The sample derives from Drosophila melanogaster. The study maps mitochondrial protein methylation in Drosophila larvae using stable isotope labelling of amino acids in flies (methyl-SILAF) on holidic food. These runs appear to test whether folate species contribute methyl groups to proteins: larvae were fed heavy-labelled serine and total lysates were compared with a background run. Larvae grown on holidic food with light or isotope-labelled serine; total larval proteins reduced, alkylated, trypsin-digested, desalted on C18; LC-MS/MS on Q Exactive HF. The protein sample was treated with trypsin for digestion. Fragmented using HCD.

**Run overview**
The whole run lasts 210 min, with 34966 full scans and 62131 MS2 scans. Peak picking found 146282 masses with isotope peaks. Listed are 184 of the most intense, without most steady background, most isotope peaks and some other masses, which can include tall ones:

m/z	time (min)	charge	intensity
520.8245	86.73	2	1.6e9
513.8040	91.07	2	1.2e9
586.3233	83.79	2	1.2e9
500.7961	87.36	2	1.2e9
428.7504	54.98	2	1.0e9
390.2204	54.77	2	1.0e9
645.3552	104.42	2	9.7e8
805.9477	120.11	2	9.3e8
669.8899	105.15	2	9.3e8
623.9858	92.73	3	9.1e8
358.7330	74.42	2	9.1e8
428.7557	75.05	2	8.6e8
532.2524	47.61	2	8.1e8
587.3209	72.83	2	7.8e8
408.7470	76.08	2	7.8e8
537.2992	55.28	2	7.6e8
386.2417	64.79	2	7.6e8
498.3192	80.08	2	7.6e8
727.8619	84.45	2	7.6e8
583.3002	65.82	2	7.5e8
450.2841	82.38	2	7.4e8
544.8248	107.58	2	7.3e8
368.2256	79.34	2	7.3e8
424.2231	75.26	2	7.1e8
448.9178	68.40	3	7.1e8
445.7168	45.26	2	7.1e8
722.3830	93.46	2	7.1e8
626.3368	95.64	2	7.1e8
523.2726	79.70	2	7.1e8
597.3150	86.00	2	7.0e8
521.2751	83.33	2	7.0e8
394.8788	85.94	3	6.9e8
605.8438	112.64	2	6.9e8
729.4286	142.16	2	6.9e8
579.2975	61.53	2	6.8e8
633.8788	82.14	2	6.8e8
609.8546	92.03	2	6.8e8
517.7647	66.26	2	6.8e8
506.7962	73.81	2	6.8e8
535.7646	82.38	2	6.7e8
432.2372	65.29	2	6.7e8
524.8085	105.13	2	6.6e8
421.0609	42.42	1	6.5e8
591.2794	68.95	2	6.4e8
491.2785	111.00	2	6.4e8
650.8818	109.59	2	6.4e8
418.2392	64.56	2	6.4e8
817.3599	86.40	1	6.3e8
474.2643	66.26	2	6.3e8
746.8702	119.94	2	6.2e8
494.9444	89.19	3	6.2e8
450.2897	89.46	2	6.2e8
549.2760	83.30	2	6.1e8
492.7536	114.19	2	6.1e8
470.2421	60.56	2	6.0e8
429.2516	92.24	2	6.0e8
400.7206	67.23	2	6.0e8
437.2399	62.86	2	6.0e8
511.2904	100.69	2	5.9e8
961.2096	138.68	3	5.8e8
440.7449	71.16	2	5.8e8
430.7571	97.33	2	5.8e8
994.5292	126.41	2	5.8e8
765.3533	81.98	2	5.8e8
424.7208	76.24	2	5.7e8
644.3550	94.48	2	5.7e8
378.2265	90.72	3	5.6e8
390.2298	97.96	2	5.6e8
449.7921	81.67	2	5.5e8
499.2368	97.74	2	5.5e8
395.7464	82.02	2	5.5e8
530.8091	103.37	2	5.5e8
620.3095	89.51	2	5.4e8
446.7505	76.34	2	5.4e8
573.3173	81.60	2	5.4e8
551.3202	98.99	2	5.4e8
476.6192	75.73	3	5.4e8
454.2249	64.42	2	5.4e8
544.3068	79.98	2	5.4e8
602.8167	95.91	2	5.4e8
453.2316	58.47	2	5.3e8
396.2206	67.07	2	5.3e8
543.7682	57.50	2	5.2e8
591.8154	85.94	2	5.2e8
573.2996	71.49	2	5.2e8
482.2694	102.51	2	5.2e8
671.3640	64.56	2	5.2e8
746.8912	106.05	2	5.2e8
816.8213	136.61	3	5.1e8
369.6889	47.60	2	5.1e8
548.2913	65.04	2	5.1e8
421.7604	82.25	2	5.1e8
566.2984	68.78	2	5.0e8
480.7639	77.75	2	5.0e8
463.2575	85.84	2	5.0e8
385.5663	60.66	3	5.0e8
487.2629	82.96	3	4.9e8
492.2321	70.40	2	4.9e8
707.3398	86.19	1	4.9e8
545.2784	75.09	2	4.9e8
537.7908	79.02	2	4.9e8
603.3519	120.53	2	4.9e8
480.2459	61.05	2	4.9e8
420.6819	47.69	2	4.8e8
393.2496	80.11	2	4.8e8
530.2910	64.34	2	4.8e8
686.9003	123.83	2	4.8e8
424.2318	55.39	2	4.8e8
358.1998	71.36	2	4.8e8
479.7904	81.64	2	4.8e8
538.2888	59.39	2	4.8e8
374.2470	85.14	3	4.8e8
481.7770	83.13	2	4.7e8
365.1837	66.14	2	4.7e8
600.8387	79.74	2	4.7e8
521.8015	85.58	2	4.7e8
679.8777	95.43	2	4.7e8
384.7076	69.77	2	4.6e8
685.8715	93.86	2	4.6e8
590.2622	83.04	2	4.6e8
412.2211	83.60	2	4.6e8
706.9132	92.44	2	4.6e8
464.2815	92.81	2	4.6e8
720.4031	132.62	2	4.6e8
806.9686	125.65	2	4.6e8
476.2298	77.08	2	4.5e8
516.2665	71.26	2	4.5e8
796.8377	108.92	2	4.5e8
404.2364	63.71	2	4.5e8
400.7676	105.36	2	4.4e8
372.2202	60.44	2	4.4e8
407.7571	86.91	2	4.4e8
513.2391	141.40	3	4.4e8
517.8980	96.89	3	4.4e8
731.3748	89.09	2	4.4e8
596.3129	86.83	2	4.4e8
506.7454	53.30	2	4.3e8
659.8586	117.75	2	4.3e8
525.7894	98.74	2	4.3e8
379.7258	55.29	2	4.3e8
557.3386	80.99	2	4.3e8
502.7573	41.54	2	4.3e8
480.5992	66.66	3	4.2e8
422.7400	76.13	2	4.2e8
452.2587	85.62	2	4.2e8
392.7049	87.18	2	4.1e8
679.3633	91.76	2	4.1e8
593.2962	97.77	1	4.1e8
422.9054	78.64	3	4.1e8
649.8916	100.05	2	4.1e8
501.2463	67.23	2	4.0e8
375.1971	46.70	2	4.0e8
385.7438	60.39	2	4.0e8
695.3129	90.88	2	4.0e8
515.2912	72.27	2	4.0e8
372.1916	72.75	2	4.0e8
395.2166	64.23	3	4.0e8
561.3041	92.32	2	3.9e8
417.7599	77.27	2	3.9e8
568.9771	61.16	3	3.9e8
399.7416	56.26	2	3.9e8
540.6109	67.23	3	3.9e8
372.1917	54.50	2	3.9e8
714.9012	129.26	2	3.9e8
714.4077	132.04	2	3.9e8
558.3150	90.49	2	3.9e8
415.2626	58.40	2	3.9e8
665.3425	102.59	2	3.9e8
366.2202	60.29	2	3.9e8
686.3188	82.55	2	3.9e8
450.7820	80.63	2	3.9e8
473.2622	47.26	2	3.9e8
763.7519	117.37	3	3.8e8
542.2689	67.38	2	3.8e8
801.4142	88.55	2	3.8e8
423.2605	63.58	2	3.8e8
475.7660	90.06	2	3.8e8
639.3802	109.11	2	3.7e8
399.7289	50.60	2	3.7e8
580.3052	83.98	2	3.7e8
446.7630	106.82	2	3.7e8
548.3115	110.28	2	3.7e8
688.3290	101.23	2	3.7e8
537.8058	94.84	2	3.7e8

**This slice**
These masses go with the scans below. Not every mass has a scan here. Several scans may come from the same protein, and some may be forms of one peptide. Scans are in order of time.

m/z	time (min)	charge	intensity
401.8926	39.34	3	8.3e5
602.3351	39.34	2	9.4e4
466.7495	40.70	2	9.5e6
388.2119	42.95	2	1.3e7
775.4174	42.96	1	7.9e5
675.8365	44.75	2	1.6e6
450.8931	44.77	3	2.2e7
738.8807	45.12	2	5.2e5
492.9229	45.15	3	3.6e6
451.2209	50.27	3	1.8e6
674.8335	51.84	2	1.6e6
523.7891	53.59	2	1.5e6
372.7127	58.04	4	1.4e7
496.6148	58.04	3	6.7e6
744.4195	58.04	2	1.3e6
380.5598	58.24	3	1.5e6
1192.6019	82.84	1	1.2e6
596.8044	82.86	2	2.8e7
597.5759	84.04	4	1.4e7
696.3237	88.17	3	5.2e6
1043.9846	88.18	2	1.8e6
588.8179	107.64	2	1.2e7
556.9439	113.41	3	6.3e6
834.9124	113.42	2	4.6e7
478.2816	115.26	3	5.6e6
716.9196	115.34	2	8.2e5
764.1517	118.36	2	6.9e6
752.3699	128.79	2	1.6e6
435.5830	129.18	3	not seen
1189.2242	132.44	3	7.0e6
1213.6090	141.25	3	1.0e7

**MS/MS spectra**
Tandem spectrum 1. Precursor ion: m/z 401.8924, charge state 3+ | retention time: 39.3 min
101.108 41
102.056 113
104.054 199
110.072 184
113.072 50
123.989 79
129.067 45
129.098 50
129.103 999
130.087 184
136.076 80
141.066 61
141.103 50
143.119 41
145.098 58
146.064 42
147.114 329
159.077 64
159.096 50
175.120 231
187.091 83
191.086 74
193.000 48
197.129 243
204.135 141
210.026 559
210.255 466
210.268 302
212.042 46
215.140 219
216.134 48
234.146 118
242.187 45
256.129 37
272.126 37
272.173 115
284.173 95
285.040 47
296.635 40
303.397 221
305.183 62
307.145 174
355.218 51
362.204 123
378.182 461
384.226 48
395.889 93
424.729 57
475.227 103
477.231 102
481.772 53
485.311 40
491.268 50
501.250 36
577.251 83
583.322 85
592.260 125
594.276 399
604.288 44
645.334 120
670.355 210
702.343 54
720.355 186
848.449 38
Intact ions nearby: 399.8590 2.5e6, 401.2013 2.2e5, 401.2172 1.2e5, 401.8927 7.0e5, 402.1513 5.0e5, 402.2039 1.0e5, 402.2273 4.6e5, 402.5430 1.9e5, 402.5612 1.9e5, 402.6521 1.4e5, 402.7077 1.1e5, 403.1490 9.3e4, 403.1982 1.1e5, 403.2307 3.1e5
Assignments:
* 101.108 = immonium K
* 102.056 = a1
* 129.103 = y1-H2O
* 130.087 = y1-NH3
* 147.114 = y1
* 204.135 = y2
* 215.140 = a2
* 234.146 = b4-NH3(2+)
* 296.635 = y6(2+)
* 305.183 = y3
* 355.218 = b6-H2O(2+)
* 362.204 = y4
* 395.889 = parent-H2O(3+)
* 424.729 = y8(2+)
* 477.231 = y5
* 485.311 = internal LKKD
* 592.260 = y6
* 702.343 = y7-H2O
* 720.355 = y7
* 848.449 = y8
Peptide: ELLKKDDGTGK
How sure: 99%
Close rivals: n/a
From: Glycerol-3-phosphate dehydrogenase (Gpo1, Q7K569)

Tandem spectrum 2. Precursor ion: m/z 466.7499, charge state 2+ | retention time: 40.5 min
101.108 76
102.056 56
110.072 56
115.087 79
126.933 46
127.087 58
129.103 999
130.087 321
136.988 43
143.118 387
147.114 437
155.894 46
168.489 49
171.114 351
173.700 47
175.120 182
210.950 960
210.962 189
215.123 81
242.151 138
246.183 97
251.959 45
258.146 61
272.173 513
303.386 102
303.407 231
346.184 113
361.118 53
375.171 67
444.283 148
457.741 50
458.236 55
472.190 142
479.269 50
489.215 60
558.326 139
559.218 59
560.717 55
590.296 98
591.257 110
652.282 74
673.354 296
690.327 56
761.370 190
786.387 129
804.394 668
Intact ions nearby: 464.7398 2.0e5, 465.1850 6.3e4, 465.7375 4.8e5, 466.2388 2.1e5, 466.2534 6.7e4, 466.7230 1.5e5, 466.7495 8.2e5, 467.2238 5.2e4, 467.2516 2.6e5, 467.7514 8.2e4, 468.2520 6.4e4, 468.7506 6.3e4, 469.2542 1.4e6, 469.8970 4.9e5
Assignments:
* 101.108 = a1
* 129.103 = y1-H2O
* 130.087 = y1-NH3
* 147.114 = y1
* 246.183 = y2
* 361.118 = internal MDN
* 375.171 = b3
* 444.283 = y4
* 457.741 = parent-H2O(2+)
* 458.236 = parent-NH3(2+)
* 472.190 = b4-NH3
* 489.215 = b4
* 558.326 = y5
* 673.354 = y6
* 786.387 = b7
* 804.394 = y7
Peptide: KMDNPTVK
How sure: 99%
Close rivals: n/a
From: Glycerol-3-phosphate dehydrogenase (Gpo1, Q7K569)

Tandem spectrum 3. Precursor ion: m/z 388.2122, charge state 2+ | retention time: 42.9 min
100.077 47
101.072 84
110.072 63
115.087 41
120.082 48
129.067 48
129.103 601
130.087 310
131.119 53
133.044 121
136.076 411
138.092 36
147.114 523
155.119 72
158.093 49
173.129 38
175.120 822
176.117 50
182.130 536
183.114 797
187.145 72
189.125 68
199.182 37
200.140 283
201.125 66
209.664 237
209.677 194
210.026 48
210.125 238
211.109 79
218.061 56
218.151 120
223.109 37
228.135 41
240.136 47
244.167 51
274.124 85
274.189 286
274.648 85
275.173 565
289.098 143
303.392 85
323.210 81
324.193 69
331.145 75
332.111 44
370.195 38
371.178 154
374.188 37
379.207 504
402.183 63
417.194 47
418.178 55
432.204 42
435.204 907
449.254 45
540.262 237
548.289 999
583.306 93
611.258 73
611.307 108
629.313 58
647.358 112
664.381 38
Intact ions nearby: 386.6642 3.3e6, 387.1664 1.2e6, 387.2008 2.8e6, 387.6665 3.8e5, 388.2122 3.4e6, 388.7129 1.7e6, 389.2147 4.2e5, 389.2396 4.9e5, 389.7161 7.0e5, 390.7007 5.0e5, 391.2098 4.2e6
Assignments:
* 101.072 = a1
* 129.067 = internal GA
* 129.103 = y1-H2O
* 130.087 = y1-NH3
* 133.044 = immonium C(cam)
* 147.114 = y1
* 200.140 = a2
* 201.125 = y2-NH3
* 210.125 = b2-H2O
* 211.109 = b2-NH3
* 218.061 = internal C[Carbamidomethyl]G
* 218.151 = y2
* 228.135 = b2
* 274.124 = internal LC[Carbamidomethyl]
* 274.648 = y5(2+)
* 275.173 = y3
* 289.098 = internal C[Carbamidomethyl]GA
* 323.210 = b3-H2O
* 324.193 = b3-NH3
* 331.145 = internal LC[Carbamidomethyl]G
* 379.207 = parent-H2O(2+)
* 402.183 = internal LC[Carbamidomethyl]GA
* 417.194 = y4-H2O
* 418.178 = y4-NH3
* 435.204 = y4
* 540.262 = b5-H2O
* 548.289 = y5
* 629.313 = b6
* 647.358 = y6
Peptide: QVLC[Carbamidomethyl]GAK
How sure: 99%
Close rivals: n/a
From: Glycerol-3-phosphate dehydrogenase (Gpo1, Q7K569)

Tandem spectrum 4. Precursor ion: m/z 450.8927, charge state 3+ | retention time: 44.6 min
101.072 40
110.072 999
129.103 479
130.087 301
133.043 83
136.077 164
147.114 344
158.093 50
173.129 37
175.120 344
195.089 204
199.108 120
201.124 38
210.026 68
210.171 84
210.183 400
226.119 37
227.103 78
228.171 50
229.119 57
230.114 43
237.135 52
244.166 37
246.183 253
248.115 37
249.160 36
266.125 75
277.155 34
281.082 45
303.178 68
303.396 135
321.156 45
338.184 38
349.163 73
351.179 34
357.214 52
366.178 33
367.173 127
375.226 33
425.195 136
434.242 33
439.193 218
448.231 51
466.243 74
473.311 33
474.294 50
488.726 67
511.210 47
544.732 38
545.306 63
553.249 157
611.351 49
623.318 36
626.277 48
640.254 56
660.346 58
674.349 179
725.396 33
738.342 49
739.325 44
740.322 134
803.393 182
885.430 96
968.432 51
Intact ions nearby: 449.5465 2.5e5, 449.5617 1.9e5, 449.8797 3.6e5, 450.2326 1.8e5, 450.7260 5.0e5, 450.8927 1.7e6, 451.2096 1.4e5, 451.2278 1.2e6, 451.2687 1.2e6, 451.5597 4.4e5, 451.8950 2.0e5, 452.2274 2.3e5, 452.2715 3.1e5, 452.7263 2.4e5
Assignments:
* 110.072 = immonium H
* 129.103 = y1-H2O
* 130.087 = y1-NH3
* 133.043 = immonium C(cam)
* 147.114 = y1
* 173.129 = internal TV-CO
* 195.089 = b2
* 201.124 = internal TV
* 228.171 = y2-H2O
* 229.119 = internal VE
* 230.114 = internal GAT
* 237.135 = internal HV
* 246.183 = y2
* 248.115 = b3-H2O
* 266.125 = b3
* 349.163 = b4-H2O
* 351.179 = internal NHV
* 357.214 = y3-H2O
* 366.178 = internal HVE
* 367.173 = b4
* 375.226 = y3
* 439.193 = b8(2+)
* 448.231 = b5-H2O
* 466.243 = b5
* 474.294 = y4
* 488.726 = b9(2+)
* 511.210 = internal VC[Carbamidomethyl]NH
* 544.732 = b10-NH3(2+)
* 553.249 = b10(2+)
* 611.351 = y5
* 626.277 = b6
* 725.396 = y6
* 740.322 = b7
* 885.430 = y7
Peptide: HGATVC[Carbamidomethyl]NHVEVK
How sure: 99%
Close rivals: n/a
From: Glycerol-3-phosphate dehydrogenase (Gpo1, Q7K569)

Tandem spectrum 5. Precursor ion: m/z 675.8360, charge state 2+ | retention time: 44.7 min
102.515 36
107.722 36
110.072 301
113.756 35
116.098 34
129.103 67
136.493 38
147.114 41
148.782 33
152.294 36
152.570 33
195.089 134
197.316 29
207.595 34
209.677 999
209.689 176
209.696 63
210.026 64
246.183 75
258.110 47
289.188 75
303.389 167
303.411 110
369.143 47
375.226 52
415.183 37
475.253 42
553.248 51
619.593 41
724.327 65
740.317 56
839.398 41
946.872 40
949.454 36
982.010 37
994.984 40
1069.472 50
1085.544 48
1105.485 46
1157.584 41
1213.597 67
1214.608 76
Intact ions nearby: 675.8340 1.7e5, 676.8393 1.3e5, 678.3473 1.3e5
Same neutral mass as scan 4, at another charge and at about the same time. Recurring here: that scan's b2, b7, b10(2+), y1, y2 and y3.
Assignments:
* 110.072 = immonium H
* 129.103 = y1-H2O
* 147.114 = y1
* 195.089 = b2
* 246.183 = y2
* 375.226 = y3
* 553.248 = b10(2+)
* 740.317 = b7
* 1085.544 = y9
* 1105.485 = b10
* 1213.597 = y11
* 1214.608 = y11+i
Peptide: HGATVC[Carbamidomethyl]NHVEVK
How sure: 99%
Close rivals: n/a
From: Glycerol-3-phosphate dehydrogenase (Gpo1, Q7K569)

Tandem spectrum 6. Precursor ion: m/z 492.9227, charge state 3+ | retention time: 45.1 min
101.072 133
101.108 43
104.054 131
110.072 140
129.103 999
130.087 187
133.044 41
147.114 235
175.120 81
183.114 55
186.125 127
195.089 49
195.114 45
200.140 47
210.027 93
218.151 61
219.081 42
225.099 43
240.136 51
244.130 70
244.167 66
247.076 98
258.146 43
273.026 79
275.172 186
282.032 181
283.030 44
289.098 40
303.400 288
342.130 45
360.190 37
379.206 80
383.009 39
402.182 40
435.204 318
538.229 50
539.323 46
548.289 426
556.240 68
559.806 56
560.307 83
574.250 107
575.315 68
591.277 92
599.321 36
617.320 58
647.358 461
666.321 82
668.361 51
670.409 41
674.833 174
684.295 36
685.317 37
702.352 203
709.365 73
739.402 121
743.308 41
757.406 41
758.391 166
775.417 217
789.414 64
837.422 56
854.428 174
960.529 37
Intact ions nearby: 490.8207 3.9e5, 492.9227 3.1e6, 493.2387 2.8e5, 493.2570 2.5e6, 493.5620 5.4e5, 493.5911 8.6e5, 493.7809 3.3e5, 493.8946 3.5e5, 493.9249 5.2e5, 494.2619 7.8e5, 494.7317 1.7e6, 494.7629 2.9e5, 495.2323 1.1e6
Against scan 3, the neutral mass is about 701.34 Da heavier. Shared peaks include scan 3's y1, y2, y3, y4, y5 and y6.
Assignments:
* 101.072 = immonium Q
* 101.108 = a1
* 129.103 = y1-H2O
* 130.087 = y1-NH3
* 133.044 = immonium C(cam)
* 147.114 = y1
* 186.125 = internal GK
* 200.140 = y2-H2O
* 218.151 = y2
* 244.130 = b2
* 258.146 = y3-NH3
* 275.172 = y3
* 289.098 = internal C[Carbamidomethyl]GA
* 342.130 = b3-NH3
* 402.182 = internal LC[Carbamidomethyl]GA
* 435.204 = y4
* 548.289 = y5
* 556.240 = b6-H2O
* 559.806 = y11(2+)
* 574.250 = b6
* 617.320 = y12(2+)
* 647.358 = y6
* 666.321 = y13-NH3(2+)
* 674.833 = y13(2+)
* 685.317 = b7-NH3
* 702.352 = b7
* 758.391 = y7-NH3
* 775.417 = y7
* 960.529 = y9
Peptide: KDDGTGKQVLC[Carbamidomethyl]GAK
How sure: 99%
Close rivals: n/a
From: Glycerol-3-phosphate dehydrogenase (Gpo1, Q7K569)

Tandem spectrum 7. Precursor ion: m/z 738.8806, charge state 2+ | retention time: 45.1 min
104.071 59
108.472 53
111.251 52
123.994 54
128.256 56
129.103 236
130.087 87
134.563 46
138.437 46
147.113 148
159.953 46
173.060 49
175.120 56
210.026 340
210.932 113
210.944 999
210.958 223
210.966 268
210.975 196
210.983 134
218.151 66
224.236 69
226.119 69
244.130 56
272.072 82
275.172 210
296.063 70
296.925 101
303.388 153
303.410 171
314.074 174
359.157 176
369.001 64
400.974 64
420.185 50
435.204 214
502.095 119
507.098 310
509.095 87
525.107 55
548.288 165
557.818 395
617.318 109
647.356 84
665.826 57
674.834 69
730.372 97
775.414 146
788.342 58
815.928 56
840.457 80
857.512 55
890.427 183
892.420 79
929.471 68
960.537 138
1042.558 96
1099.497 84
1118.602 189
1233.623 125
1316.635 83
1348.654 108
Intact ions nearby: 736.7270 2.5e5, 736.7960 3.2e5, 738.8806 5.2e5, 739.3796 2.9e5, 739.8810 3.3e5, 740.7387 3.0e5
The same neutral mass as scan 6, in a different charge state and at about the same time. Recurring here: scan 6's y3, y4, y5, y6, y7, y9, y12(2+) and y13(2+).
Assignments:
* 129.103 = y1-H2O
* 130.087 = y1-NH3
* 147.113 = y1
* 218.151 = y2
* 226.119 = b2-H2O
* 244.130 = b2
* 275.172 = y3
* 359.157 = b3
* 435.204 = y4
* 548.288 = y5
* 617.318 = y12(2+)
* 647.356 = y6
* 665.826 = b13(2+)
* 674.834 = y13(2+)
* 730.372 = parent-NH3(2+)
* 775.414 = y7
* 929.471 = b9
* 960.537 = y9
* 1042.558 = b10
* 1118.602 = y11
* 1233.623 = y12
* 1348.654 = y13
Peptide: KDDGTGKQVLC[Carbamidomethyl]GAK
How sure: 99%
Close rivals: n/a
From: Glycerol-3-phosphate dehydrogenase (Gpo1, Q7K569)

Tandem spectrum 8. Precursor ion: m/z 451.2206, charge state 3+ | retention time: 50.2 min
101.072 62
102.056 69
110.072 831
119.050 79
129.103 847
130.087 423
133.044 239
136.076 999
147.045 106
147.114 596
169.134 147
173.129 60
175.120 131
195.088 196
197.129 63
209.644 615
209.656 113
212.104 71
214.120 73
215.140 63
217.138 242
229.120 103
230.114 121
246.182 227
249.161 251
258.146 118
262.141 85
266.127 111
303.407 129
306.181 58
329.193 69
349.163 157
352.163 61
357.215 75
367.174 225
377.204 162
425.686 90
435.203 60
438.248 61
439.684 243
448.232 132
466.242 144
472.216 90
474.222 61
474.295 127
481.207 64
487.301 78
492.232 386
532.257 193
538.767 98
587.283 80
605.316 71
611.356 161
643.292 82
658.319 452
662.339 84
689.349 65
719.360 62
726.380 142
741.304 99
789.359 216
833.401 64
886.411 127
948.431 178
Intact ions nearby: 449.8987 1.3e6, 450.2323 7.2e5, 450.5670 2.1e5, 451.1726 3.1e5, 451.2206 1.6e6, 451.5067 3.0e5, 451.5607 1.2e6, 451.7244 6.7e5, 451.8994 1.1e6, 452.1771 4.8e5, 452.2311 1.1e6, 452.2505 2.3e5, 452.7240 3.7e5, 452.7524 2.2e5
Relative to scan 5, this peptide measures about 0.98 Da heavier. The peaks in common include that scan's b2, y1 and y2. Moved by the same mass: that scan's b7 to 741.304.
Assignments:
* 102.056 = immonium E
* 110.072 = immonium H
* 129.103 = y1-H2O
* 130.087 = y1-NH3
* 133.044 = immonium C(cam)
* 147.114 = y1
* 195.088 = b2
* 212.104 = internal GAT-H2O
* 230.114 = internal GAT
* 246.182 = y2
* 266.127 = b3
* 306.181 = y5(2+)
* 349.163 = b4-H2O
* 352.163 = internal N[Deamidated]HV
* 357.215 = y3-H2O
* 367.174 = b4
* 438.248 = a5
* 439.684 = b8(2+)
* 448.232 = b5-H2O
* 466.242 = b5
* 474.295 = y4
* 481.207 = internal N[Deamidated]HVE
* 611.356 = y5
* 726.380 = y6
* 741.304 = b7
* 886.411 = y7
Peptide: HGATVC[Carbamidomethyl]N[Deamidated]HVEVK
How sure: 99%
Close rivals: n/a
From: Glycerol-3-phosphate dehydrogenase (Gpo1, Q7K569)

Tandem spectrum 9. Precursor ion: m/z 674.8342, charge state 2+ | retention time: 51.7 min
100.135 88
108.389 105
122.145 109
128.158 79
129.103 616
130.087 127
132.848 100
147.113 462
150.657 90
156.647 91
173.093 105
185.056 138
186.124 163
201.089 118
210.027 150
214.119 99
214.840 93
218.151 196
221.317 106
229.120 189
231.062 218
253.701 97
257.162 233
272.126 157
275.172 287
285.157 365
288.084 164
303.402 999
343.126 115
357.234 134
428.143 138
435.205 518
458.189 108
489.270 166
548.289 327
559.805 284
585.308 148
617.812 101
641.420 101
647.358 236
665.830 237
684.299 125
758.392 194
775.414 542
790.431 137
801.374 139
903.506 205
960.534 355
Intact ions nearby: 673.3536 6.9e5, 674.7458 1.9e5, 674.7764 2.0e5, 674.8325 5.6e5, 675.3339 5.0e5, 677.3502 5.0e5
Relative to scan 6, the neutral mass is about 128.09 Da lighter. Shared peaks include that scan's y2, y3, y4, y5, y6, y7, y9 and y11(2+).
Assignments:
* 129.103 = y1-H2O
* 130.087 = y1-NH3
* 147.113 = y1
* 186.124 = internal GK
* 218.151 = y2
* 231.062 = b2
* 257.162 = y3-H2O
* 275.172 = y3
* 288.084 = b3
* 428.143 = b5-H2O
* 435.205 = y4
* 548.289 = y5
* 559.805 = y11(2+)
* 647.358 = y6
* 665.830 = parent-H2O(2+)
* 684.299 = b7-H2O
* 758.392 = y7-NH3
* 775.414 = y7
* 801.374 = b8
* 903.506 = y8
* 960.534 = y9
Peptide: DDGTGKQVLC[Carbamidomethyl]GAK
How sure: 99%
Close rivals: n/a
From: Glycerol-3-phosphate dehydrogenase (Gpo1, Q7K569)

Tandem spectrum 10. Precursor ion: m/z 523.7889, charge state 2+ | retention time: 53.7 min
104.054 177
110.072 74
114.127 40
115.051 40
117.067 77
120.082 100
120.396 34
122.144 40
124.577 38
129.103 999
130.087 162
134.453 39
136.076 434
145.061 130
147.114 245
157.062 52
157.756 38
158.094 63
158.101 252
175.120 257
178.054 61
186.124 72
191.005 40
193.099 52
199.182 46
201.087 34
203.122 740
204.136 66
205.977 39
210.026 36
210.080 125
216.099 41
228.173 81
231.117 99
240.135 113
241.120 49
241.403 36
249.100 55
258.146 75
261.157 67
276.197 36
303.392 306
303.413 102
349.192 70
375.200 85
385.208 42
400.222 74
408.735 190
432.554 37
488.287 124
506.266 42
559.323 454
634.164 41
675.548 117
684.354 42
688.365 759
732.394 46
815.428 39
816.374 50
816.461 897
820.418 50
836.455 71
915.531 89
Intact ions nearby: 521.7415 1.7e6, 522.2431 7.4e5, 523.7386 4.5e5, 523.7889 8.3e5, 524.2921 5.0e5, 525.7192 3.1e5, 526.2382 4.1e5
Assignments:
* 104.054 = immonium M
* 158.094 = y1-NH3
* 175.120 = y1
* 201.087 = internal EA
* 203.122 = a2
* 228.173 = internal VK
* 231.117 = b2
* 240.135 = internal KE-H2O
* 258.146 = internal KE
* 375.200 = y3
* 385.208 = internal EALA
* 400.222 = y7-NH3(2+)
* 408.735 = y7(2+)
* 488.287 = y4
* 559.323 = y5
* 688.365 = y6
* 816.461 = y7
* 915.531 = y8
Peptide: MVKEALAER
How sure: 99%
Close rivals: n/a
From: Glycerol-3-phosphate dehydrogenase (Gpo1, Q7K569)

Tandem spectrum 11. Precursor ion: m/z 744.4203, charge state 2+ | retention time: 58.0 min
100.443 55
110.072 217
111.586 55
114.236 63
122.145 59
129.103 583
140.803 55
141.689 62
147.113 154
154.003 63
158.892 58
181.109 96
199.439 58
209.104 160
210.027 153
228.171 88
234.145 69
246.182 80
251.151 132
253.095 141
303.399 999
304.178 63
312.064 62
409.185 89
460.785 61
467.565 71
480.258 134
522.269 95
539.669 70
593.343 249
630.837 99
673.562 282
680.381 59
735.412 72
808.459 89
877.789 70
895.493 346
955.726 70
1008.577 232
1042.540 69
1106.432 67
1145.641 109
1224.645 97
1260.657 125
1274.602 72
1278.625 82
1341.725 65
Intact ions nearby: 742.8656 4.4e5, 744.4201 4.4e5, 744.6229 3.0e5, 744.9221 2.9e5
Assignments:
* 110.072 = immonium H
* 129.103 = y1-H2O
* 147.113 = y1
* 228.171 = b2
* 246.182 = y2
* 480.258 = b4
* 593.343 = b5
* 630.837 = y11(2+)
* 680.381 = b6
* 735.412 = parent-H2O(2+)
* 808.459 = y7
* 895.493 = y8
* 1008.577 = y9
* 1145.641 = y10
* 1224.645 = b11-H2O
* 1260.657 = y11
* 1341.725 = b12
Peptide: VKDHISGKEFTVK
How sure: 99%
Close rivals: n/a
From: Glycerol-3-phosphate dehydrogenase (Gpo1, Q7K569)

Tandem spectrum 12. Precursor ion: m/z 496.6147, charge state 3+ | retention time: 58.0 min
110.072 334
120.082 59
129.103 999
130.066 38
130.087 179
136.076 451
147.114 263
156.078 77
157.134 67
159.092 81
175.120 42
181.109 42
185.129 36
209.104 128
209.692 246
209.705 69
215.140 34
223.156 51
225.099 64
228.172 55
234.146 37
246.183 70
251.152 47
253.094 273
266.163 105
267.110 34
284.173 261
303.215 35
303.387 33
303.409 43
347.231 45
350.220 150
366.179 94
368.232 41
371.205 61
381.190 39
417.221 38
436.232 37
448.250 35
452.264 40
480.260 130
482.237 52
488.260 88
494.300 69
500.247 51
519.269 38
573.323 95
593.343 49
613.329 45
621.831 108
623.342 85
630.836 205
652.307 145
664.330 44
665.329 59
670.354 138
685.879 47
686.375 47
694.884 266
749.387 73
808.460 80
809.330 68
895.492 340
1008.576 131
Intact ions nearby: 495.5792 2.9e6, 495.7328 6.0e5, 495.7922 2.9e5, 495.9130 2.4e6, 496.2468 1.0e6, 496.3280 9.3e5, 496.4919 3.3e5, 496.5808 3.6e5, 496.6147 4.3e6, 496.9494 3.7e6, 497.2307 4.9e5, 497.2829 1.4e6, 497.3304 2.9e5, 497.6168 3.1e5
The same neutral mass as scan 11, in a different charge state and at about the same time. The peaks in common include that scan's b4, b5, y1, y2, y7, y8, y9 and y11(2+).
Assignments:
* 110.072 = immonium H
* 120.082 = immonium F
* 129.103 = y1-H2O
* 130.087 = y1-NH3
* 147.114 = y1
* 228.172 = b2
* 246.183 = y2
* 347.231 = y3
* 366.179 = internal DHI
* 381.190 = internal KDH
* 448.250 = y8(2+)
* 452.264 = a4
* 480.260 = b4
* 494.300 = y4
* 573.323 = y10(2+)
* 593.343 = b5
* 621.831 = b11(2+)
* 623.342 = y5
* 630.836 = y11(2+)
* 685.879 = y12-H2O(2+)
* 686.375 = y12-NH3(2+)
* 694.884 = y12(2+)
* 808.460 = y7
* 895.492 = y8
* 1008.576 = y9
Peptide: VKDHISGKEFTVK
How sure: 99%
Close rivals: n/a
From: Glycerol-3-phosphate dehydrogenase (Gpo1, Q7K569)
Likely interfering peptide: HALGGTDYGIEHSK (3+, m/z 495.58): b2 209.104, y2 234.146, y3 371.205, b5 436.232, y4 500.247, y5 613.329, b7 652.307, y6 670.354

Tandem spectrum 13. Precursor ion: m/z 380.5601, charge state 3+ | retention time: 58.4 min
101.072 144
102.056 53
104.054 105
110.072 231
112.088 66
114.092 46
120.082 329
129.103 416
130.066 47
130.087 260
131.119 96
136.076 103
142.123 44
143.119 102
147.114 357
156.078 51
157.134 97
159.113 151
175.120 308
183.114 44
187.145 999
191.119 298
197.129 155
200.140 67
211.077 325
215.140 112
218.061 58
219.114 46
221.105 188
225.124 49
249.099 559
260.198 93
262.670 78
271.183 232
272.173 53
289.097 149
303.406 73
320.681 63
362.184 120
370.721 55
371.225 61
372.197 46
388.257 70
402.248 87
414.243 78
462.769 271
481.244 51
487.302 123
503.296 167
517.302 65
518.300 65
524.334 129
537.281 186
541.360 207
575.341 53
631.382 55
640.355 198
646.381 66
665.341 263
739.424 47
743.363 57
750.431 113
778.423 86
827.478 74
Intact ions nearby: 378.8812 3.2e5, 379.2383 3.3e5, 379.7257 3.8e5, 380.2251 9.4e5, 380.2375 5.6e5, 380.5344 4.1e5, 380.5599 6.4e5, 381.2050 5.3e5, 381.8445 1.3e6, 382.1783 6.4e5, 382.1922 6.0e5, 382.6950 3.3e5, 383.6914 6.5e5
Assignments:
* 101.072 = immonium Q
* 112.088 = immonium R-NH3
* 129.103 = y1-H2O
* 130.087 = y1-NH3
* 147.114 = y1
* 187.145 = a2
* 197.129 = b2-H2O
* 215.140 = b2
* 260.198 = y2
* 388.257 = y3
* 414.243 = y7(2+)
* 462.769 = y8(2+)
* 537.281 = internal PPRAD
* 665.341 = internal PPRADQ
* 827.478 = y7
Peptide: TLPPRADQIK via the M+1 peak
How sure: 99%
Close rivals: n/a
From: Glycerol-3-phosphate dehydrogenase (Gpo1, Q7K569)

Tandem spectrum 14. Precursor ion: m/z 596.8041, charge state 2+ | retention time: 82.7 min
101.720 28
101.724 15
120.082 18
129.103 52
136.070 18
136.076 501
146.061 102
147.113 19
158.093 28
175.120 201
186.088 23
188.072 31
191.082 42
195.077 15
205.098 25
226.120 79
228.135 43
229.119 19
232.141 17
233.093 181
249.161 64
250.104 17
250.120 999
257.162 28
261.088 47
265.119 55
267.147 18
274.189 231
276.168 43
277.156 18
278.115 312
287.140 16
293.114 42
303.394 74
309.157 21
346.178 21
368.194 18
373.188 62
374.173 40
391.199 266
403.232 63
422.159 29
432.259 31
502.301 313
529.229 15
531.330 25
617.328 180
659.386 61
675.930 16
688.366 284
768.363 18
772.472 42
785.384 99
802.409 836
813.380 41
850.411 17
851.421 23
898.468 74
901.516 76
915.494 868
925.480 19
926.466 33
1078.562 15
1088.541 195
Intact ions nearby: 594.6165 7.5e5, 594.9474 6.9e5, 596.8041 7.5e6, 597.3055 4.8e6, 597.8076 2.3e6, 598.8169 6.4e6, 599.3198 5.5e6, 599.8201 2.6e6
Assignments:
* 136.076 = immonium Y
* 158.093 = y1-NH3
* 175.120 = y1
* 186.088 = internal NA
* 228.135 = internal LN
* 229.119 = internal VE
* 249.161 = internal YL-CO
* 250.120 = a2
* 257.162 = y2-NH3
* 261.088 = b2-NH3
* 274.189 = y2
* 277.156 = internal YL
* 278.115 = b2
* 373.188 = b3-H2O
* 374.173 = b3-NH3
* 391.199 = b3
* 403.232 = y3
* 502.301 = y4
* 617.328 = y5
* 688.366 = y6
* 785.384 = y7-NH3
* 802.409 = y7
* 898.468 = y8-NH3
* 915.494 = y8
* 1078.562 = y9
Peptide: NYLNADVEVR
How sure: 99%
Close rivals: n/a
From: Glycerol-3-phosphate dehydrogenase (Gpo1, Q7K569)

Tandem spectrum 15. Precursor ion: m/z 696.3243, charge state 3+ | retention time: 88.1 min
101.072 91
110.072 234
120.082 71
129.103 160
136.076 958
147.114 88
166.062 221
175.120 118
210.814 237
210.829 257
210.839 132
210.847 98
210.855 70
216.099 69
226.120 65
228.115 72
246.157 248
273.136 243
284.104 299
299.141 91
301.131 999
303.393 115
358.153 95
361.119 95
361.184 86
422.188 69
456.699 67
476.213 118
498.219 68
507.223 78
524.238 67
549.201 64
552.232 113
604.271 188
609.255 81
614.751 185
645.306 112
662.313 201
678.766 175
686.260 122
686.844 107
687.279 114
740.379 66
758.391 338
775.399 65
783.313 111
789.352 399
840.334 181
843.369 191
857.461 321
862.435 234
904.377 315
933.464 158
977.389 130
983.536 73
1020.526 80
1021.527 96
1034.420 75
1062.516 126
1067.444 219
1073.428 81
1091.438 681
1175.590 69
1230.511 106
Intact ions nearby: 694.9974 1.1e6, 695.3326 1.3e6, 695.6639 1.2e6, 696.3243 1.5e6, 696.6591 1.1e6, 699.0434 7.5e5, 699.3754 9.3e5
Assignments:
* 101.072 = immonium Q
* 136.076 = immonium Y
* 175.120 = y1
* 226.120 = b2-H2O
* 246.157 = y2
* 358.153 = y6-NH3(2+)
* 361.184 = y3
* 476.213 = y4
* 604.271 = y5
* 645.306 = b6
* 740.379 = b7-H2O
* 758.391 = b7
* 789.352 = y7
* 857.461 = b8
* 904.377 = y8
* 1020.526 = b9
* 1021.527 = b9+i
* 1067.444 = y9
* 1230.511 = y10
Peptide: DKLC[Carbamidomethyl]GAIVYYDGQQDDAR
How sure: 99%
Close rivals: n/a
From: Glycerol-3-phosphate dehydrogenase (Gpo1, Q7K569)
Likely interfering peptide: QSLEASLAETEGR (2+, m/z 695.85): b2 216.099, y6 662.313, y7 775.399, y8 862.435, y9 933.464, y10 1062.516, y11 1175.590

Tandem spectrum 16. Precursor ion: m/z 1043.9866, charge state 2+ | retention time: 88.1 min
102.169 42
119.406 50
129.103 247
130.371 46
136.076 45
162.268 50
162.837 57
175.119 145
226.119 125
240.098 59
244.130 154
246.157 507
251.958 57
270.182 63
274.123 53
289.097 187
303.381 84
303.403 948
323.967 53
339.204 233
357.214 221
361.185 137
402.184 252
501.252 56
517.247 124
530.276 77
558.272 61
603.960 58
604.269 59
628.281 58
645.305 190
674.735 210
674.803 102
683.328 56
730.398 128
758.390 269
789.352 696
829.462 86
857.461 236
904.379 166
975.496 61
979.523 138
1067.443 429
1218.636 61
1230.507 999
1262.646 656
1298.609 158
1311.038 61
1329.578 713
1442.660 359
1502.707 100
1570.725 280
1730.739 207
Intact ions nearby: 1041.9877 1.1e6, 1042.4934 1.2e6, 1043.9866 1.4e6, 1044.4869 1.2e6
Same neutral mass as scan 15, in a different charge state and at about the same time. The peaks in common include scan 15's y1, y2, y3, y5, y7, y8, y9 and y10.
Assignments:
* 136.076 = immonium Y
* 175.119 = y1
* 226.119 = b2-H2O
* 244.130 = b2
* 246.157 = y2
* 274.123 = internal LC[Carbamidomethyl]
* 289.097 = internal C[Carbamidomethyl]GA
* 339.204 = b3-H2O
* 357.214 = b3
* 361.185 = y3
* 402.184 = internal LC[Carbamidomethyl]GA
* 517.247 = b4
* 604.269 = y5
* 628.281 = b6-NH3
* 645.305 = b6
* 730.398 = a7
* 758.390 = b7
* 789.352 = y7
* 829.462 = a8
* 857.461 = b8
* 904.379 = y8
* 1067.443 = y9
* 1230.507 = y10
* 1298.609 = b11
* 1329.578 = y11
* 1442.660 = y12
* 1570.725 = y14
* 1730.739 = y15
Peptide: DKLC[Carbamidomethyl]GAIVYYDGQQDDAR
How sure: 99%
Close rivals: n/a
From: Glycerol-3-phosphate dehydrogenase (Gpo1, Q7K569)

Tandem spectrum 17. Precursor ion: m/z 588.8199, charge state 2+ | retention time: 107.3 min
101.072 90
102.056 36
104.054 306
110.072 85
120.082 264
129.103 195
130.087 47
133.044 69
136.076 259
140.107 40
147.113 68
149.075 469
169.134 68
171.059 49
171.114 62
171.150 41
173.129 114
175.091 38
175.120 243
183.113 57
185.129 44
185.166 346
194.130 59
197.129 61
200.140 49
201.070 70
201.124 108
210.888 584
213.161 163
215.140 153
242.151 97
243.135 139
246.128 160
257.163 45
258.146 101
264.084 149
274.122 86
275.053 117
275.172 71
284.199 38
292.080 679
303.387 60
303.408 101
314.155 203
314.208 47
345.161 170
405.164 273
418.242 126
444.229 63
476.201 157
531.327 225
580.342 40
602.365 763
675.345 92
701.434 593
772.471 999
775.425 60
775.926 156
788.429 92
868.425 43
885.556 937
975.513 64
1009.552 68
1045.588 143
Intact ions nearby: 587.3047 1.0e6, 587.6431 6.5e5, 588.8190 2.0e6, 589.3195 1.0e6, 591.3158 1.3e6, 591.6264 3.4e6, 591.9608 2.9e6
Assignments:
* 104.054 = immonium M
* 133.044 = immonium C(cam)
* 171.114 = internal AV
* 175.120 = y1
* 185.129 = internal LA
* 197.129 = internal LT-H2O
* 215.140 = internal LT
* 242.151 = internal AVA
* 246.128 = internal C[Carbamidomethyl]L-CO
* 257.163 = y5-H2O(2+)
* 264.084 = a2
* 274.122 = internal C[Carbamidomethyl]L
* 284.199 = internal LAV
* 292.080 = b2
* 345.161 = internal C[Carbamidomethyl]LA
* 405.164 = b3
* 418.242 = y4
* 444.229 = internal C[Carbamidomethyl]LAV
* 476.201 = b4
* 531.327 = y5
* 602.365 = y6
* 701.434 = y7
* 772.471 = y8
* 885.556 = y9
* 1045.588 = y10
Peptide: MC[Carbamidomethyl]LAVALTAAR
How sure: 99%
Close rivals: n/a
From: Glycerol-3-phosphate dehydrogenase (Gpo1, Q7K569)

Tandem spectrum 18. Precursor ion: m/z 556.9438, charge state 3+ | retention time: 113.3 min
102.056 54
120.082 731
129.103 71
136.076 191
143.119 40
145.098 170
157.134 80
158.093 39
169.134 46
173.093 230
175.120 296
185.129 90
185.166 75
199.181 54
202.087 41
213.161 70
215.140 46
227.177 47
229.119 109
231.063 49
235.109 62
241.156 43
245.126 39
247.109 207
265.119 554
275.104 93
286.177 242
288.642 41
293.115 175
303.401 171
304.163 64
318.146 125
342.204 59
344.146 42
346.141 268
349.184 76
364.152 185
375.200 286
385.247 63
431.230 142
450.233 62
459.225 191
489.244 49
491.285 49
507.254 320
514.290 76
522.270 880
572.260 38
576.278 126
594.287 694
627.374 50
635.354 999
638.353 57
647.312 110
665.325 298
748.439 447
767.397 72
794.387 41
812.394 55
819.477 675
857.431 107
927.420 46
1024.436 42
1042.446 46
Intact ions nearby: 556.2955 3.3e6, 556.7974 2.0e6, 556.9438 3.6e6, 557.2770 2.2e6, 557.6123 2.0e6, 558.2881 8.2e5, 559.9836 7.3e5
Assignments:
* 102.056 = immonium E
* 120.082 = immonium F
* 145.098 = a2
* 158.093 = y1-NH3
* 173.093 = b2
* 175.120 = y1
* 245.126 = y2-NH3
* 286.177 = b3
* 288.642 = y6-H2O(2+)
* 342.204 = internal LVE
* 344.146 = internal LDD
* 349.184 = y3
* 385.247 = b4
* 450.233 = y4
* 489.244 = y5-H2O
* 507.254 = y5
* 514.290 = b5
* 576.278 = y6-H2O
* 594.287 = y6
* 627.374 = b6
* 647.312 = y7-H2O
* 665.325 = y7
* 794.387 = y8-H2O
* 812.394 = y8
* 857.431 = b8
* 927.420 = y9
* 1024.436 = y10-H2O
* 1042.446 = y10
Peptide: TALVELDDFASGTSSR
How sure: 99%
Close rivals: n/a
From: Glycerol-3-phosphate dehydrogenase (Gpo1, Q7K569)
Likely interfering peptide: EYALLFAER (2+, m/z 556.30): b2 293.115, y2 304.163, b3 364.152, y3 375.200, y4 522.270, y5 635.354, y6 748.439, y7 819.477

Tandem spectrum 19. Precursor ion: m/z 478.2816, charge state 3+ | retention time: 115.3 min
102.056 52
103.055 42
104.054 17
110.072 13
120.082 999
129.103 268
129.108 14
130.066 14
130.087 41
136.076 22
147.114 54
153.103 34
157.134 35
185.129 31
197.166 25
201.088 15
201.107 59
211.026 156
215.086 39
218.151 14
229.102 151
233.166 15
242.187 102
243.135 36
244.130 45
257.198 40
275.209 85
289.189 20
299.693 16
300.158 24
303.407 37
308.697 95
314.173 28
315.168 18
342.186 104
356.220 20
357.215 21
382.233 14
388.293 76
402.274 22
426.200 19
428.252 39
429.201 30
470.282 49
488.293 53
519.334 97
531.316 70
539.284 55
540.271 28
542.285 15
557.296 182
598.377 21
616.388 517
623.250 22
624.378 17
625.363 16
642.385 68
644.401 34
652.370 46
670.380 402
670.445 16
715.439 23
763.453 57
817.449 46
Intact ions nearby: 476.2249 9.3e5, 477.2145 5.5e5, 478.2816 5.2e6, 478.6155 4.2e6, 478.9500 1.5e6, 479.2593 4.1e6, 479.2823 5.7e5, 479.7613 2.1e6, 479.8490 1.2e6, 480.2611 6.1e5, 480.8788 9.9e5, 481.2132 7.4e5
Assignments:
* 102.056 = immonium E
* 104.054 = immonium M
* 120.082 = immonium F
* 129.103 = y1-H2O
* 130.087 = y1-NH3
* 147.114 = y1
* 157.134 = internal AL-CO
* 185.129 = internal AL
* 201.107 = internal PM-CO
* 229.102 = internal PM
* 242.187 = internal LK
* 243.135 = internal LE
* 244.130 = b2
* 257.198 = y2-H2O
* 275.209 = y2
* 300.158 = internal DAL
* 308.697 = y5(2+)
* 314.173 = internal ALE
* 315.168 = b3
* 342.186 = internal PML
* 356.220 = internal LEL
* 382.233 = y6(2+)
* 388.293 = y3
* 428.252 = b4
* 429.201 = internal DALE
* 470.282 = internal PMLK
* 519.334 = y4
* 539.284 = b5-H2O
* 540.271 = b5-NH3
* 557.296 = b5
* 616.388 = y5
* 642.385 = a6
* 652.370 = b6-H2O
* 670.380 = b6
* 763.453 = y6
* 817.449 = b7
Peptide: KDALELFPMLKK
How sure: 99%
Close rivals: n/a
From: Glycerol-3-phosphate dehydrogenase (Gpo1, Q7K569)

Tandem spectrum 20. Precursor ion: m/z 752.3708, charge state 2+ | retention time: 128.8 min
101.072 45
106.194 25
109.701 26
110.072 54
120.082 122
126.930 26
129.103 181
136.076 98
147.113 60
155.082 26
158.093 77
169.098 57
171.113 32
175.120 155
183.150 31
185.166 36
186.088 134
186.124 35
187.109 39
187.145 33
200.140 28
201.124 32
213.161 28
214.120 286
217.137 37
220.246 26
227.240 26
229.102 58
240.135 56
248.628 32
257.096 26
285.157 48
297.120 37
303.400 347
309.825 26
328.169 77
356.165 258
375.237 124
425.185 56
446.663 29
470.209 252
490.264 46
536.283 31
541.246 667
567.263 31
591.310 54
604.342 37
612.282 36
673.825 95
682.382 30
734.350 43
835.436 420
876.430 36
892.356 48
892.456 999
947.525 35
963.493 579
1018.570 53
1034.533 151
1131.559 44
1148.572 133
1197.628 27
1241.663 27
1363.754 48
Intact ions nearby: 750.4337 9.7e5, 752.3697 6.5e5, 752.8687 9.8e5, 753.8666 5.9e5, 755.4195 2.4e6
Assignments:
* 120.082 = immonium F
* 155.082 = internal GP
* 158.093 = y1-NH3
* 175.120 = y1
* 185.166 = internal IV-CO
* 186.088 = internal NA
* 186.124 = internal VN-CO
* 201.124 = internal SI
* 213.161 = internal IV
* 214.120 = internal VN
* 229.102 = a2
* 257.096 = b2
* 285.157 = internal VNA
* 328.169 = a3
* 356.165 = b3
* 375.237 = y3
* 470.209 = b4
* 490.264 = y4
* 541.246 = b5
* 591.310 = y5
* 612.282 = b6
* 835.436 = y7
* 892.456 = y8
* 963.493 = y9
* 1034.533 = y10
* 1148.572 = y11
Peptide: C[Pyro-carbamidomethyl]IVNAAGPFTDSIR
How sure: 75%
Close rivals: n/a
From: Glycerol-3-phosphate dehydrogenase (Gpo1, Q7K569), if the peptide is right

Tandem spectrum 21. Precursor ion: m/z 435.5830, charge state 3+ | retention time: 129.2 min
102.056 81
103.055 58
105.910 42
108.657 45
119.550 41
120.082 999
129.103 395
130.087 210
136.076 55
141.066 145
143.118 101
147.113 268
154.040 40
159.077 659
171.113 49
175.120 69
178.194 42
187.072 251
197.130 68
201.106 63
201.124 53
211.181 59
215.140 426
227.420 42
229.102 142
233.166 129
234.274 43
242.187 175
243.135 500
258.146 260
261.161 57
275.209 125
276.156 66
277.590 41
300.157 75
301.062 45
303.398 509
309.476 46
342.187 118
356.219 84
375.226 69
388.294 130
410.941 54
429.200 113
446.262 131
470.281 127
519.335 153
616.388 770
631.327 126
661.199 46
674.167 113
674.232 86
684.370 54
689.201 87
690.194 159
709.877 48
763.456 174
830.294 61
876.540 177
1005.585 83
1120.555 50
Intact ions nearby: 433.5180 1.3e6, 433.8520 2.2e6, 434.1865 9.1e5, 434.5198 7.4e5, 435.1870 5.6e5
Compared with scan 19, this peptide measures about 128.10 Da lighter. Shared peaks include scan 19's y1, y2, y3, y4, y5 and y6. Moved by the same mass: that scan's b3 to 187.072 (b2 here), b4 to 300.157 (b3 here), b5 to 429.200 (b4 here).
Assignments:
* 102.056 = immonium E
* 120.082 = immonium F
* 129.103 = y1-H2O
* 130.087 = y1-NH3
* 147.113 = y1
* 159.077 = a2
* 187.072 = b2
* 201.106 = internal PM-CO
* 215.140 = internal LE-CO
* 229.102 = internal PM
* 233.166 = internal LF-CO
* 242.187 = internal LK
* 243.135 = internal LE
* 261.161 = internal LF
* 275.209 = y2
* 300.157 = b3
* 342.187 = internal PML
* 356.219 = internal LEL
* 388.294 = y3
* 429.200 = b4
* 470.281 = internal PMLK
* 519.335 = y4
* 616.388 = y5
* 763.456 = y6
* 876.540 = y7
* 1005.585 = y8
Peptide: DALELFPMLKK
How sure: 99%
Close rivals: n/a
From: Glycerol-3-phosphate dehydrogenase (Gpo1, Q7K569)

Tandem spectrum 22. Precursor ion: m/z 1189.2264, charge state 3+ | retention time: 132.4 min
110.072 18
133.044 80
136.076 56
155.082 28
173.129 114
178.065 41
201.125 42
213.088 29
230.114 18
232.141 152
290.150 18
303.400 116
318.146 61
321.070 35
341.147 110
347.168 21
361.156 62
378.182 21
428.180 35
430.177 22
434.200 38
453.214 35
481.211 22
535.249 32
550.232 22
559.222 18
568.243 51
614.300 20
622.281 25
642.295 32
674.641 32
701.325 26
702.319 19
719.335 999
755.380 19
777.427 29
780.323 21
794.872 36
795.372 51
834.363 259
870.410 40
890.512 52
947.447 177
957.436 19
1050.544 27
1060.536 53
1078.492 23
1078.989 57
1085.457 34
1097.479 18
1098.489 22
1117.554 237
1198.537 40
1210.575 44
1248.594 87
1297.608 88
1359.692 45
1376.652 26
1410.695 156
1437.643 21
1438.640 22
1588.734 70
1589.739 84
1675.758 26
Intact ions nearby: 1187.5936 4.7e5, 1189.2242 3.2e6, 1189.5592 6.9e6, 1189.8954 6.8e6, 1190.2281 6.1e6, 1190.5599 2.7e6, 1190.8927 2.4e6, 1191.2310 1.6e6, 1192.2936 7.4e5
Assignments:
* 110.072 = immonium H
* 133.044 = immonium C(cam)
* 136.076 = immonium Y
* 155.082 = internal PG
* 173.129 = a2
* 201.125 = b2
* 213.088 = internal PD
* 232.141 = y2
* 318.146 = internal PGY
* 321.070 = internal C[Carbamidomethyl]C[Carbamidomethyl]
* 341.147 = internal PDQ
* 347.168 = y3
* 361.156 = b3
* 428.180 = internal SPDQ
* 434.200 = y4
* 481.211 = internal PGYY
* 535.249 = y5
* 568.243 = internal PGYYS
* 622.281 = y6
* 642.295 = internal PDQMGL
* 701.325 = y7-H2O
* 719.335 = y7
* 794.872 = y15(2+)
* 795.372 = y15(2+)+i
* 834.363 = y8
* 947.447 = y9
* 1060.536 = y10
* 1078.492 = y20(2+)
* 1078.989 = y20(2+)+i
* 1085.457 = b10
* 1117.554 = y11
* 1198.537 = b11
* 1248.594 = y12
* 1297.608 = b12
* 1376.652 = y13
* 1410.695 = b13
* 1588.734 = y15
* 1589.739 = y15+i
* 1675.758 = y16
Peptide: SIC[Carbamidomethyl]C[Carbamidomethyl]PSSGVHIVLPGYYSPDQMGLLDPSTSDGR
How sure: 99%
Close rivals: n/a
From: Glycerol-3-phosphate dehydrogenase (Gpo1, Q7K569)

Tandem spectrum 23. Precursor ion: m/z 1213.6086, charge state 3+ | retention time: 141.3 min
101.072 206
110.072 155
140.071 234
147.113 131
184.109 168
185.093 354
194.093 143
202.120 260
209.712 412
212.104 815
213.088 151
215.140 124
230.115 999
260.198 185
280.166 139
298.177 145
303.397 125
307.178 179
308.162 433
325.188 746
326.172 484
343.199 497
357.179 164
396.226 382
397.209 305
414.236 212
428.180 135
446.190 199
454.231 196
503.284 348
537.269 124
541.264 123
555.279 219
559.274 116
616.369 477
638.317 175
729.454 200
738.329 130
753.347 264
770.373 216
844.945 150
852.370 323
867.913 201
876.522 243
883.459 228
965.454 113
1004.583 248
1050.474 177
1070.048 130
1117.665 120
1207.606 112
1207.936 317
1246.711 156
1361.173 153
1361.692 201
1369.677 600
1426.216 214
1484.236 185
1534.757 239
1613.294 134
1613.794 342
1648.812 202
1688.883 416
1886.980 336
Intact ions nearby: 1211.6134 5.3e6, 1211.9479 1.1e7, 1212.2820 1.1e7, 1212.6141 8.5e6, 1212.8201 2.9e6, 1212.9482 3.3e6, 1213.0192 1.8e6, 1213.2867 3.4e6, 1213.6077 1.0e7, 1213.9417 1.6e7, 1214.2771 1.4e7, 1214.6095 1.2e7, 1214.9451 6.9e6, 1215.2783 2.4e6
Assignments:
* 101.072 = a1
* 110.072 = immonium H
* 147.113 = y1
* 202.120 = a2
* 212.104 = b2-H2O
* 213.088 = b2-NH3
* 215.140 = internal TI
* 230.115 = b2
* 260.198 = y2
* 325.188 = b3-H2O
* 326.172 = b3-NH3
* 343.199 = b3
* 357.179 = internal LNE
* 396.226 = b4-H2O
* 397.209 = b4-NH3
* 414.236 = b4
* 454.231 = b5-NH3
* 503.284 = y4
* 555.279 = b6-NH3
* 616.369 = y5
* 729.454 = y6
* 738.329 = internal PC[Carbamidomethyl]EITH
* 770.373 = b8-H2O
* 844.945 = y14(2+)
* 867.913 = b16-H2O(2+)
* 876.522 = y7
* 883.459 = b9-H2O
* 1004.583 = y8
* 1117.665 = y9
* 1207.606 = parent-H2O(3+)
* 1207.936 = parent-NH3(3+)
* 1246.711 = y10
* 1361.173 = y23-NH3(2+)
* 1369.677 = y23(2+)
* 1426.216 = y24(2+)
* 1613.294 = y28(2+)
* 1613.794 = y28(2+)+i
* 1648.812 = y29(2+)
* 1688.883 = y14
* 1886.980 = y16
Peptide: QTIAGTTDLPC[Carbamidomethyl]EITHNPTPTEDEIQFILNEIK
How sure: 99%
Close rivals: n/a
From: Glycerol-3-phosphate dehydrogenase (Gpo1, Q7K569)

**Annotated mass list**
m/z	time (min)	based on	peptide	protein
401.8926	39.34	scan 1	ELLKKDDGTGK	Gpo1
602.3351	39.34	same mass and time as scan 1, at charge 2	ELLKKDDGTGK	Gpo1
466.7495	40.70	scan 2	KMDNPTVK	Gpo1
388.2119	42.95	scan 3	QVLC[Carbamidomethyl]GAK	Gpo1
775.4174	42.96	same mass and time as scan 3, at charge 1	QVLC[Carbamidomethyl]GAK	Gpo1
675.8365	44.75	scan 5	HGATVC[Carbamidomethyl]NHVEVK	Gpo1
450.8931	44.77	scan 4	HGATVC[Carbamidomethyl]NHVEVK	Gpo1
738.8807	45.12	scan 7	KDDGTGKQVLC[Carbamidomethyl]GAK	Gpo1
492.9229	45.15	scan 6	KDDGTGKQVLC[Carbamidomethyl]GAK	Gpo1
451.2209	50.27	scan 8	HGATVC[Carbamidomethyl]N[Deamidated]HVEVK	Gpo1
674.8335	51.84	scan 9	DDGTGKQVLC[Carbamidomethyl]GAK	Gpo1
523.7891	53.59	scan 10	MVKEALAER	Gpo1
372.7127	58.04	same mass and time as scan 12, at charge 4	VKDHISGKEFTVK	Gpo1
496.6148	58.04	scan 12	VKDHISGKEFTVK	Gpo1
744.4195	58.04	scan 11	VKDHISGKEFTVK	Gpo1
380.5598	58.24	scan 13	TLPPRADQIK via the M+1 peak	Gpo1
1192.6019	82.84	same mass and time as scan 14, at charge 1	NYLNADVEVR	Gpo1
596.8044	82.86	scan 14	NYLNADVEVR	Gpo1
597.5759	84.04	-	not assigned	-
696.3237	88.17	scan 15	DKLC[Carbamidomethyl]GAIVYYDGQQDDAR	Gpo1
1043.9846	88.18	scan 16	DKLC[Carbamidomethyl]GAIVYYDGQQDDAR	Gpo1
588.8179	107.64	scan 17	MC[Carbamidomethyl]LAVALTAAR	Gpo1
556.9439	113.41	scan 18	TALVELDDFASGTSSR	Gpo1
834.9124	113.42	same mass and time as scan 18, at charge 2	TALVELDDFASGTSSR	Gpo1
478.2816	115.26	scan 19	KDALELFPMLKK	Gpo1
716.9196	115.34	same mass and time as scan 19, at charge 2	KDALELFPMLKK	Gpo1
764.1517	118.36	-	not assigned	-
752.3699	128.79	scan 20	C[Pyro-carbamidomethyl]IVNAAGPFTDSIR (uncertain)	Gpo1, if the peptide is right
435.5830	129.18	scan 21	DALELFPMLKK	Gpo1
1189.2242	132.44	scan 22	SIC[Carbamidomethyl]C[Carbamidomethyl]PSSGVHIVLPGYYSPDQMGLLDPSTSDGR	Gpo1
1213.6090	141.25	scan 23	QTIAGTTDLPC[Carbamidomethyl]EITHNPTPTEDEIQFILNEIK	Gpo1

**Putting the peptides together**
- Scans 1, 2, 3, 4, 5, 6, 7, 8, 9, 10, 11, 12, 13, 14, 15, 16, 17, 18, 19, 21, 22 and 23: 17 peptides of Glycerol-3-phosphate dehydrogenase (Gpo1, Q7K569). These scans cover residues 47-56, 89-104, 130-138, 192-275, 292-332 and 342-383 of its 724 residues. Scan 20 may belong here too.